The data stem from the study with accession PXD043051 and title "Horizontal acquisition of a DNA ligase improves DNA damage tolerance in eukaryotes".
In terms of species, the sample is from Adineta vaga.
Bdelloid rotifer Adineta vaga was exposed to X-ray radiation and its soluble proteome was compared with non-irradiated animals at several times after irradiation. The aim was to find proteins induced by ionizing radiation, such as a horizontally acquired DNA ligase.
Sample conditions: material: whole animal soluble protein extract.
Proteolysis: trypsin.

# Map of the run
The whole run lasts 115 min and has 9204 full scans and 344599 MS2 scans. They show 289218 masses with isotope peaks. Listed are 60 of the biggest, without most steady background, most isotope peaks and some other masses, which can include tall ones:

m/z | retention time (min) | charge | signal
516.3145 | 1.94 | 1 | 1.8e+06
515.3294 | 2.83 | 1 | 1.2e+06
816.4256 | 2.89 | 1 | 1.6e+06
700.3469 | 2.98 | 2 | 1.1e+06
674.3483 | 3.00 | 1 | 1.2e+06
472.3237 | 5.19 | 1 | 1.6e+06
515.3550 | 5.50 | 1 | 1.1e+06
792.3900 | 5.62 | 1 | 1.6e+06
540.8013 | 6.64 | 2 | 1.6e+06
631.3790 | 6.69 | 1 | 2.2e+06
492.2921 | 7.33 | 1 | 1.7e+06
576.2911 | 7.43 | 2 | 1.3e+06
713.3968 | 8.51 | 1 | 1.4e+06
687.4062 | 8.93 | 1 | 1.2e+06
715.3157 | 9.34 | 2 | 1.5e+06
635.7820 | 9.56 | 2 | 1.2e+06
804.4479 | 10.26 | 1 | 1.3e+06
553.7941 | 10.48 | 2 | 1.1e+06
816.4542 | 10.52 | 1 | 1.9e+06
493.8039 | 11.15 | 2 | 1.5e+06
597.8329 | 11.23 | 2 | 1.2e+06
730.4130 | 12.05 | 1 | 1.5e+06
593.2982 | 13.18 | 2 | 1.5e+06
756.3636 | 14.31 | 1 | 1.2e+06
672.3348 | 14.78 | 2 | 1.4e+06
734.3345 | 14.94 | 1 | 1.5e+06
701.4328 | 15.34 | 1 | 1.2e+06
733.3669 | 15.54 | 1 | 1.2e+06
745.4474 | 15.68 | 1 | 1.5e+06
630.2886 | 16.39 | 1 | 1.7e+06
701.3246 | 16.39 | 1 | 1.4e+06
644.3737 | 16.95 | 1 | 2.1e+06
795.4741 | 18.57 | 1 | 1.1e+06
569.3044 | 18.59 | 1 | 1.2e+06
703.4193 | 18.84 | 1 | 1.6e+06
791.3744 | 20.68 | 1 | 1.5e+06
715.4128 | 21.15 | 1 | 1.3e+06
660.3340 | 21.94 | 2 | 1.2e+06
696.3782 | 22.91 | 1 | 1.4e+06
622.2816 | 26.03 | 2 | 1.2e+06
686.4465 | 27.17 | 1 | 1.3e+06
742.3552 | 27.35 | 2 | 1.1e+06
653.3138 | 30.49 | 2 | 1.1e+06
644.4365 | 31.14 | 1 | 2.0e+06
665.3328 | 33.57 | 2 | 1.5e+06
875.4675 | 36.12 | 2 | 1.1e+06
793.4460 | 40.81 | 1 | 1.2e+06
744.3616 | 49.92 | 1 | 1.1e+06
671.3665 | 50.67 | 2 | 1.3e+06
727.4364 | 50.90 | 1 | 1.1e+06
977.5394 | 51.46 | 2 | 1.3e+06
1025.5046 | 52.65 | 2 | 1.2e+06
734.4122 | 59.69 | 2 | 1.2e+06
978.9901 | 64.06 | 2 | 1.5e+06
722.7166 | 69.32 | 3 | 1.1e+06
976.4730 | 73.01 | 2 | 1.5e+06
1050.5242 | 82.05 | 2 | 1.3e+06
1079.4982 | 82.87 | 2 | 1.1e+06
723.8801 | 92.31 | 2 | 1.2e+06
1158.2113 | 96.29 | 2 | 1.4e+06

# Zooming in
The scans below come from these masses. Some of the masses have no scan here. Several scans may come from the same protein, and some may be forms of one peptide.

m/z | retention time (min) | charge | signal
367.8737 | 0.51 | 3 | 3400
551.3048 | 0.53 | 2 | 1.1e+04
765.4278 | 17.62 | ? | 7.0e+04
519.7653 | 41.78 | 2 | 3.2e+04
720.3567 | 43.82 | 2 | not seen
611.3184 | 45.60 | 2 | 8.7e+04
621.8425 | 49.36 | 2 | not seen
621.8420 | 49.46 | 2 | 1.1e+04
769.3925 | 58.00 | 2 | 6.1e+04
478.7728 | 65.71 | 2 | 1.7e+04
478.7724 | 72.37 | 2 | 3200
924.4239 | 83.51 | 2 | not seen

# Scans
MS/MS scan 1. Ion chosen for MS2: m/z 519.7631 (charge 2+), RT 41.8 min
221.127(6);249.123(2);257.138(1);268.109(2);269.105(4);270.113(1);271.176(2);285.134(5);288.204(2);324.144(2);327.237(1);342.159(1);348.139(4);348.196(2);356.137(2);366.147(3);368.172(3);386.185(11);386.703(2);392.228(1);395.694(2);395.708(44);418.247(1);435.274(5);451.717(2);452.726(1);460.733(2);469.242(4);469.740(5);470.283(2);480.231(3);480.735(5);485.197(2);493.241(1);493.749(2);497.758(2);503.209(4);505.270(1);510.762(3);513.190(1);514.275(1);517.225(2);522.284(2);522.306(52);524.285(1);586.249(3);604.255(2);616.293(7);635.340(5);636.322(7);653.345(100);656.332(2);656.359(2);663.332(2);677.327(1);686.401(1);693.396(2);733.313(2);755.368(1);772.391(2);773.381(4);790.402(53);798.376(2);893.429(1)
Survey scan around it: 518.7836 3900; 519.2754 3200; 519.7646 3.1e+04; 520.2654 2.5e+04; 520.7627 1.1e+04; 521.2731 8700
Putative IDs:
1) TFHMSFLR: 99%
Protein: alanine transaminase (IZO911_LOCUS1529, A0A819KFS0, Adineta steineri)
Peak assignments:
221.127,a2
249.123,b2
269.105,int. HM
271.176,y2-NH3
285.134,int. FH
288.204,y2
348.196,int. SFL
368.172,b3-H2O
386.185,b3
386.703,y6-H2O 2+
395.708,y6 2+
418.247,y3-NH3
435.274,y3
460.733,y7-NH3 2+
469.242,y7 2+
503.209,int. FHMS
505.270,y4-NH3
510.762,prec-H2O 2+
517.225,b4
522.306,y4
586.249,b5-H2O
604.255,b5
635.340,y5-H2O
636.322,y5-NH3
653.345,y5
733.313,b6-H2O
772.391,y6-H2O
773.381,y6-NH3
790.402,y6

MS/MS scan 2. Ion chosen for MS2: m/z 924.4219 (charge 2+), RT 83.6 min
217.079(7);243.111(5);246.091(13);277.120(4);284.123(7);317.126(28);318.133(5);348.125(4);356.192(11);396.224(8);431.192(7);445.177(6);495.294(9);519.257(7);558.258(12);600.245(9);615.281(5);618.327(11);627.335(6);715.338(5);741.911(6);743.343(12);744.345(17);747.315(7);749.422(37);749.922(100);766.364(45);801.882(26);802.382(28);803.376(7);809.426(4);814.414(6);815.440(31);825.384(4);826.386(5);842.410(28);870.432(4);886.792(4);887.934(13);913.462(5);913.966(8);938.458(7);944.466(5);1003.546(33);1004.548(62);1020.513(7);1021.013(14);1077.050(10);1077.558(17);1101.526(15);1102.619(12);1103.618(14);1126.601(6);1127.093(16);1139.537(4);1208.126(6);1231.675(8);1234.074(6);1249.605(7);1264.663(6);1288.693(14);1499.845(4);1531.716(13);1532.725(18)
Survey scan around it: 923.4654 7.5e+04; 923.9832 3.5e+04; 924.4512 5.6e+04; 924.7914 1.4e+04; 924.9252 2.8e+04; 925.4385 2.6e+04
Putative IDs:
1) NMAPDAFYC(cam)FQ(deam)LLEK: 55%
Protein: alanine transaminase (IZO911_LOCUS1529, A0A819KFS0, Adineta steineri), if the peptide is right
Peak assignments:
246.091,b2
317.126,b3
600.245,b6
747.315,b7
766.364,y12 2+
801.882,y13 2+
802.382,y13 2+ 13C
938.458,y7
1101.526,y8
1531.716,y12
1532.725,y12 13C

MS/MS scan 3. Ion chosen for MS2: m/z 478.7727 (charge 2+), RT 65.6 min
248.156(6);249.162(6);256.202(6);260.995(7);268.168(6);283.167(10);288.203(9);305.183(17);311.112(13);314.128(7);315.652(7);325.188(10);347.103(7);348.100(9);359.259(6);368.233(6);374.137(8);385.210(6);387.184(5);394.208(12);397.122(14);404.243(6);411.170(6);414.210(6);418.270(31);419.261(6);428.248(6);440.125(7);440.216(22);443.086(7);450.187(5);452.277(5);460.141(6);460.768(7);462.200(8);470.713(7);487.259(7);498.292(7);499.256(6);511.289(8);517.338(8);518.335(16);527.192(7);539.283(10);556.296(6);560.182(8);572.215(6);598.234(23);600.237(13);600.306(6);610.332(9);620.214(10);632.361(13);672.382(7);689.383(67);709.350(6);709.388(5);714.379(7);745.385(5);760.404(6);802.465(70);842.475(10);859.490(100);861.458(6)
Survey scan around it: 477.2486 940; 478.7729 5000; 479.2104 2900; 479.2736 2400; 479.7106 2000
Putative IDs:
1) PGIGDVLGTK: 99%
Protein: Barrier-to-autointegration factor 1 (EDS130_LOCUS2300, A0A815AMN1, Adineta ricciae)
Peak assignments:
248.156,y2
268.168,b3
305.183,y3
325.188,b4
385.210,int. IGDV
418.270,y4
440.216,b5
511.289,a6
517.338,y5
539.283,b6
632.361,y6
689.383,y7
709.388,b8
802.465,y8
842.475,y9-NH3
859.490,y9

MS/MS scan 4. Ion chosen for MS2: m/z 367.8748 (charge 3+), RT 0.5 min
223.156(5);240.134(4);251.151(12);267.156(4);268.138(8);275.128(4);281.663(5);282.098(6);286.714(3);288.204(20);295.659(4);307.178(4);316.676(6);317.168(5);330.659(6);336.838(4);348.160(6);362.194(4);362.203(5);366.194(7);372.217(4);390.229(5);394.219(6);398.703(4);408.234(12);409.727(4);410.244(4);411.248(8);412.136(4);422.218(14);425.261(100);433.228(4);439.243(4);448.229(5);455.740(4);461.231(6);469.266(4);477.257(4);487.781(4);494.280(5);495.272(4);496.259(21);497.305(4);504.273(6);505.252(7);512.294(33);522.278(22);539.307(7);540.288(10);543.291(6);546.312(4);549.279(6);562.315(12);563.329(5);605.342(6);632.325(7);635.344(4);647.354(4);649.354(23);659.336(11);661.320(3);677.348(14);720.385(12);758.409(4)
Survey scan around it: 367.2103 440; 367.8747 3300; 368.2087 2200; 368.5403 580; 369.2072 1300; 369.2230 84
Putative IDs:
1) QRPGTHHLR: 98%
Protein: alanine transaminase (IZO911_LOCUS1529, A0A819KFS0, Adineta steineri)
Peak assignments:
223.156,int. HL-CO
251.151,int. HL
267.156,b2-H2O
268.138,b2-NH3
281.663,y4 2+
288.204,y2
330.659,b6-NH3 2+
362.194,prec-NH3 3+
398.703,b7-H2O 2+
408.234,y3-NH3
411.248,a4
422.218,b4-NH3
425.261,y3
439.243,b4
455.740,b8-NH3 2+
512.294,a5
522.278,b5-H2O
540.288,b5
562.315,y4
649.354,a6
659.336,b6-H2O
677.348,b6
720.385,y6

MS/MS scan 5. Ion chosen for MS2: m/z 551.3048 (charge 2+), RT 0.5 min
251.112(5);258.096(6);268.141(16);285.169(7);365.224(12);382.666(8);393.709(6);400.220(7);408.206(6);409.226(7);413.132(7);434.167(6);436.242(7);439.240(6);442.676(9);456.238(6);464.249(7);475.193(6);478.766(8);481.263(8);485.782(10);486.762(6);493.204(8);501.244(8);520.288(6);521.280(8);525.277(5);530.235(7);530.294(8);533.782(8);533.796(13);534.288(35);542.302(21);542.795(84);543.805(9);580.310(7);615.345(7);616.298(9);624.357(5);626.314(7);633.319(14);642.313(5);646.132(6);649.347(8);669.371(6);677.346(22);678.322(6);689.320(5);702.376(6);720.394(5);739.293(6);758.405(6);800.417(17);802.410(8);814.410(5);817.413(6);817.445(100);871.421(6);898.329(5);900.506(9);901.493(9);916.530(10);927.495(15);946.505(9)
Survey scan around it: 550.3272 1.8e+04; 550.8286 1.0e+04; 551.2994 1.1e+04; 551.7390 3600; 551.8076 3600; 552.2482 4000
The same neutral mass as scan 4, in a different charge state and at about the same time. Recurring here: that scan's b4, b6 and y6.
Putative IDs:
1) QRPGTHHLR: 98%
Protein: alanine transaminase (IZO911_LOCUS1529, A0A819KFS0, Adineta steineri)
Peak assignments:
268.141,b2-NH3
285.169,b2
400.220,y7-H2O 2+
409.226,y7 2+
439.240,b4
464.249,b8 2+
478.766,y8-NH3 2+
542.302,prec-H2O 2+
542.795,prec-NH3 2+
677.346,b6
702.376,y6-H2O
720.394,y6
800.417,y7-NH3
814.410,b7
817.445,y7
927.495,b8

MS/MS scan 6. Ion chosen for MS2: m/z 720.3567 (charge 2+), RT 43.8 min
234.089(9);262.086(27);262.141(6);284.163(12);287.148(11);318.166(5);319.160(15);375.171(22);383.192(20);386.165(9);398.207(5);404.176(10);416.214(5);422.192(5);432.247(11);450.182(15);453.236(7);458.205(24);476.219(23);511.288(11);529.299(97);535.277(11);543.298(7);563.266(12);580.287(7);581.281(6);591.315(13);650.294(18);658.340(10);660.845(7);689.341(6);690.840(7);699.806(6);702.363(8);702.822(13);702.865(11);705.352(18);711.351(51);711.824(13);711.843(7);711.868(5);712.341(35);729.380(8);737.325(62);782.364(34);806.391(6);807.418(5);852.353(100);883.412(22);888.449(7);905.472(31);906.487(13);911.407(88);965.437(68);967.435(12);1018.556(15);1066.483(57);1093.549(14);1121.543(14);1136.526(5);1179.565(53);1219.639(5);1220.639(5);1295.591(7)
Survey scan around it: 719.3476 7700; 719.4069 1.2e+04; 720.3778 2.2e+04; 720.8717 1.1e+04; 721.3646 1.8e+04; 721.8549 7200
Putative IDs:
1) FREFMAEPIGDK: 50%
2) FREFMAEPLGDK: 50%
These differ only by I and L, which have the same mass.
Protein: Barrier-to-autointegration factor 1 (EDS130_LOCUS2300, A0A815AMN1, Adineta ricciae)
Peak assignments (best match):
262.141,y2
287.148,b2-NH3
319.160,y3
383.192,int. PIGD
432.247,y4
511.288,y5-H2O
529.299,y5
563.266,b4-NH3
580.287,b4
581.281,b10-NH3 2+
658.340,y6
711.351,prec-H2O 2+
711.843,prec-NH3 2+
712.341,y7-NH3
729.380,y7
782.364,b6
883.412,a7
911.407,b7
1093.549,a9
1121.543,b9
1136.526,y10

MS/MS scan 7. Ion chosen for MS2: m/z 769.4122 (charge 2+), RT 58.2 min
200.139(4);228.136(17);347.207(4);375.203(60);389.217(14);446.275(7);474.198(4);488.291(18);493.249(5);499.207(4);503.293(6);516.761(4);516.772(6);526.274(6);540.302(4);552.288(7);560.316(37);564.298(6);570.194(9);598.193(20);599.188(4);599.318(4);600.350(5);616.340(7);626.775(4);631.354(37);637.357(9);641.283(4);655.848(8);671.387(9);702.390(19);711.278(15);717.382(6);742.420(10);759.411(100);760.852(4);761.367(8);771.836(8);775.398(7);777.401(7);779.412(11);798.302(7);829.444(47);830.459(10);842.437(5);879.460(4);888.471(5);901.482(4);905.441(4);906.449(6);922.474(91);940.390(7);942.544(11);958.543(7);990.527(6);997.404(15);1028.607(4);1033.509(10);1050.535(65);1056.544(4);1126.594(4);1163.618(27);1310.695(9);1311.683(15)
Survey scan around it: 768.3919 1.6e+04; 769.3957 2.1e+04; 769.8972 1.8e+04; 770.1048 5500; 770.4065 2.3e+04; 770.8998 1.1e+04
Putative IDs:
1) NIFIQYGAAGGGLTR: 99%
Protein: Uncharacterized protein (JYZ213_LOCUS23122, A0A819GKQ7, Adineta steineri)
Peak assignments:
200.139,a2
228.136,b2
347.207,a3
375.203,b3
389.217,int. FIQ
446.275,y4
488.291,b4
503.293,y5
516.761,y11-H2O 2+
560.316,y6
599.318,b5-NH3
616.340,b5
631.354,y7
655.848,y13 2+
702.390,y8
759.411,y9
779.412,b6
905.441,y10-NH3
922.474,y10
1033.509,y11-NH3
1050.535,y11
1163.618,y12
1310.695,y13

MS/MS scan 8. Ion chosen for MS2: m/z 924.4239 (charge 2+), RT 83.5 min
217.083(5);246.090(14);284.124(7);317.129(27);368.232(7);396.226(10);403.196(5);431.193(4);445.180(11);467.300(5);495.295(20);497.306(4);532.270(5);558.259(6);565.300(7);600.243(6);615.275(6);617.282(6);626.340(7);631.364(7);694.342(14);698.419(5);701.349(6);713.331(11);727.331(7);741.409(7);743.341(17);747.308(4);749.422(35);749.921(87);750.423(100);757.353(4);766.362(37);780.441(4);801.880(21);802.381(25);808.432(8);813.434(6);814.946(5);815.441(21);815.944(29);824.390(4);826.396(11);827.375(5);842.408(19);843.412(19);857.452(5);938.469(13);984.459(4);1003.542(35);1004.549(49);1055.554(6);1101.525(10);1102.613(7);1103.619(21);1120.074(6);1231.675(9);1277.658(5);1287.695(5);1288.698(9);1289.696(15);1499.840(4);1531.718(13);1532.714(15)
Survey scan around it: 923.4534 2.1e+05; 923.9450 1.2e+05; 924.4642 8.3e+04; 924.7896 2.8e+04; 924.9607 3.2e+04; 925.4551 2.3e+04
Putative IDs:
1) NMAPDAFYC(cam)FQ(deam)LLEK: 70%
Protein: alanine transaminase (IZO911_LOCUS1529, A0A819KFS0, Adineta steineri), if the peptide is right
Peak assignments:
246.090,b2
317.129,b3
600.243,b6
631.364,y5
747.308,b7
757.353,y12-H2O 2+
766.362,y12 2+
801.880,y13 2+
802.381,y13 2+ 13C
938.469,y7
1101.525,y8
1531.718,y12
1532.714,y12 13C

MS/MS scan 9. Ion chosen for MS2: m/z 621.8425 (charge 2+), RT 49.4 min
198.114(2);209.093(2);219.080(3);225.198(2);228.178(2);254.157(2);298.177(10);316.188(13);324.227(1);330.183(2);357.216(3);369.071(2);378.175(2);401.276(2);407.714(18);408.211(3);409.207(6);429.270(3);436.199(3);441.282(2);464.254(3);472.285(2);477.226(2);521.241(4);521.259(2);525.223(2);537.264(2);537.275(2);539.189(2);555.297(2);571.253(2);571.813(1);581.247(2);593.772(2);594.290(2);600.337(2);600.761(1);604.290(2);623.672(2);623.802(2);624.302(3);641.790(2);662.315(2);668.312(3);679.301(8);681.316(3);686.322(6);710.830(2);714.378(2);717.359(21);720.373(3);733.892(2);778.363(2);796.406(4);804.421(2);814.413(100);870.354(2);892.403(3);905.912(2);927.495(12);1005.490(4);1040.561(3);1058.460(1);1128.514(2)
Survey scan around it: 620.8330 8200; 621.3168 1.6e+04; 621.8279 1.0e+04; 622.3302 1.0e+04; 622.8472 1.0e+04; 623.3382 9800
Putative IDs:
1) TTILPPVDQMK: 99%
Protein: alanine transaminase (IZO911_LOCUS1529, A0A819KFS0, Adineta steineri)
Peak assignments:
298.177,b3-H2O
316.188,b3
324.227,int. ILP
401.276,a4
407.714,y7 2+
409.207,int. PPVD
429.270,b4
464.254,y8 2+
521.241,y4
537.264,int. PPVDQ
571.253,int. PVDQM
668.312,int. PPVDQM
717.359,y6
796.406,y7-H2O
814.413,y7
927.495,y8
1040.561,y9

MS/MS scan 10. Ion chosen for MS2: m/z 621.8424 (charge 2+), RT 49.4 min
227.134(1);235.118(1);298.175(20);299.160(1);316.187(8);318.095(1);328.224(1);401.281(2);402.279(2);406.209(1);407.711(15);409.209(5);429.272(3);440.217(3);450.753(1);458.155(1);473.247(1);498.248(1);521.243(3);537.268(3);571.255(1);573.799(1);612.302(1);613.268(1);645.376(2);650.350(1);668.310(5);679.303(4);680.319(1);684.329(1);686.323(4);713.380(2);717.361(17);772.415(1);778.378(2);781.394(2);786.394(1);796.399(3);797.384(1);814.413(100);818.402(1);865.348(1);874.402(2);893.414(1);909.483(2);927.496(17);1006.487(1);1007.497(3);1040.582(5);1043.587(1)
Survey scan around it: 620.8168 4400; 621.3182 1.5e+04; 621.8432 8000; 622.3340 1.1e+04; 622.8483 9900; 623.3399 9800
The same precursor as scan 9 and at about the same time. Recurring here: that scan's b3, b4, y4, y6, y7, y7 2+, y8 and y9.
Putative IDs:
1) TTILPPVDQMK: 99%
Protein: alanine transaminase (IZO911_LOCUS1529, A0A819KFS0, Adineta steineri)
Peak assignments:
298.175,b3-H2O
316.187,b3
328.224,int. TIL
406.209,y3
407.711,y7 2+
409.209,int. PPVD
429.272,b4
440.217,int. PVDQ
521.243,y4
537.268,int. PPVDQ
571.255,int. PVDQM
668.310,int. PPVDQM
717.361,y6
796.399,y7-H2O
797.384,y7-NH3
814.413,y7
909.483,y8-H2O
927.496,y8
1040.582,y9

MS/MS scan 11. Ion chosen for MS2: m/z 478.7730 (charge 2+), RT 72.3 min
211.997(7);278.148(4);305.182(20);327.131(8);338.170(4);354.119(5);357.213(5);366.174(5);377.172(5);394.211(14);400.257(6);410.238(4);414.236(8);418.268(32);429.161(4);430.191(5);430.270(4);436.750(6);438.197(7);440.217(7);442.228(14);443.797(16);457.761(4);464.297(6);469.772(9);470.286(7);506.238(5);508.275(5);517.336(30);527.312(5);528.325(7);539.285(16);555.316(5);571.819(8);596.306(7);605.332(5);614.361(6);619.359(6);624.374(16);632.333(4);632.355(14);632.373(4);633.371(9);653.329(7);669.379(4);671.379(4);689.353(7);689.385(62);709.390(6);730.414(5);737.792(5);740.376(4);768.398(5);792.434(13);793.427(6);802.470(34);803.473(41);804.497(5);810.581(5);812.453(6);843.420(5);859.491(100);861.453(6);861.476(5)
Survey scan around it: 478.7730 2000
The same precursor as scan 3, but 7 min later. Shared peaks include that scan's b6, b8, y3, y4, y5, y7, y8 and y9.
Putative IDs:
1) PGIGDVLGTK: 99%
Protein: Barrier-to-autointegration factor 1 (EDS130_LOCUS2300, A0A815AMN1, Adineta ricciae)
Peak assignments:
305.182,y3
400.257,y4-H2O
418.268,y4
440.217,b5
469.772,prec-H2O 2+
517.336,y5
539.285,b6
671.379,y7-H2O
689.385,y7
709.390,b8
792.434,b9-H2O
802.470,y8
859.491,y9

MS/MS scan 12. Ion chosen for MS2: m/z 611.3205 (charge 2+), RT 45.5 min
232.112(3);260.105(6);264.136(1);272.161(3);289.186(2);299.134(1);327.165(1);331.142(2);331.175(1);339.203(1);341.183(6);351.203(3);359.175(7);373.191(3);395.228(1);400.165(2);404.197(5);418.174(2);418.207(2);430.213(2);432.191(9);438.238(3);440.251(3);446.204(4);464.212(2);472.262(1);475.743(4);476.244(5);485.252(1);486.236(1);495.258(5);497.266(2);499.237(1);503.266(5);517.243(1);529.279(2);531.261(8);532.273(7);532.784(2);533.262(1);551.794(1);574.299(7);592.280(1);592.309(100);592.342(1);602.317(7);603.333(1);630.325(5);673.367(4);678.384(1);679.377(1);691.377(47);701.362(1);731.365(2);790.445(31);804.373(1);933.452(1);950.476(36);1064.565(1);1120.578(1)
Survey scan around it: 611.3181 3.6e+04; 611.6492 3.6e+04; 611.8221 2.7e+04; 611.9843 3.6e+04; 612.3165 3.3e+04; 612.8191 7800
Putative IDs:
1) TGIC(cam)VVPGSGFK: 99%
Protein: alanine transaminase (IZO911_LOCUS1529, A0A819KFS0, Adineta steineri)
Peak assignments:
232.112,int. C(cam)V-CO
260.105,int. C(cam)V
272.161,b3
299.134,int. PGSG
331.142,int. GIC(cam)
341.183,int. VPGS
351.203,y3
359.175,int. C(cam)VV
373.191,int. IC(cam)V
404.197,a4
430.213,int. GIC(cam)V
432.191,b4
438.238,y4
446.204,int. PGSGF
472.262,int. IC(cam)VV
475.743,y9 2+
476.244,y9 2+ 13C
495.258,y5
503.266,a5
531.261,b5
551.794,y11-H2O 2+
574.299,y6-H2O
592.309,y6
602.317,prec-H2O 2+
630.325,b6
673.367,y7-H2O
691.377,y7
790.445,y8
933.452,y9-NH3
950.476,y9
1120.578,y11

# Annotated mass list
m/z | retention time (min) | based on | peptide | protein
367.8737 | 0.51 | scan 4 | QRPGTHHLR | alanine transaminase (A0A819KFS0)
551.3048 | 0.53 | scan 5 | QRPGTHHLR | alanine transaminase (A0A819KFS0)
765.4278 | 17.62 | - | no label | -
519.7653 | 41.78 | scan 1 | TFHMSFLR | alanine transaminase (A0A819KFS0)
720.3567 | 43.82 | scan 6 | FREFMAEPIGDK (I or L uncertain) | Barrier-to-autointegration factor 1 (A0A815AMN1)
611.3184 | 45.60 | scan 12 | TGIC(cam)VVPGSGFK | alanine transaminase (A0A819KFS0)
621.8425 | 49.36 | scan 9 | TTILPPVDQMK | alanine transaminase (A0A819KFS0)
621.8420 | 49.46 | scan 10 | TTILPPVDQMK | alanine transaminase (A0A819KFS0)
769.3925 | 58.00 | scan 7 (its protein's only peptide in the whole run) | NIFIQYGAAGGGLTR | Uncharacterized protein (A0A819GKQ7) (rests on one peptide)
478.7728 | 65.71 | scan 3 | PGIGDVLGTK | Barrier-to-autointegration factor 1 (A0A815AMN1)
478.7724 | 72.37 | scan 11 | PGIGDVLGTK | Barrier-to-autointegration factor 1 (A0A815AMN1)
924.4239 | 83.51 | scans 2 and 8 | NMAPDAFYC(cam)FQ(deam)LLEK (uncertain) | alanine transaminase (A0A819KFS0), if the peptide is right

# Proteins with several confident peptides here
- Scans 1, 4, 5, 9, 10 and 12: 4 peptides of alanine transaminase (IZO911_LOCUS1529, A0A819KFS0, Adineta steineri). These scans cover residues 433-464 and 472-479 of its 482 residues. Scans 2 and 8 may belong here too.
- Scans 3, 6 and 11: 2 peptides of Barrier-to-autointegration factor 1 (EDS130_LOCUS2300, A0A815AMN1, Adineta ricciae). These scans cover residues 9-20 and 26-35 of its 91 residues.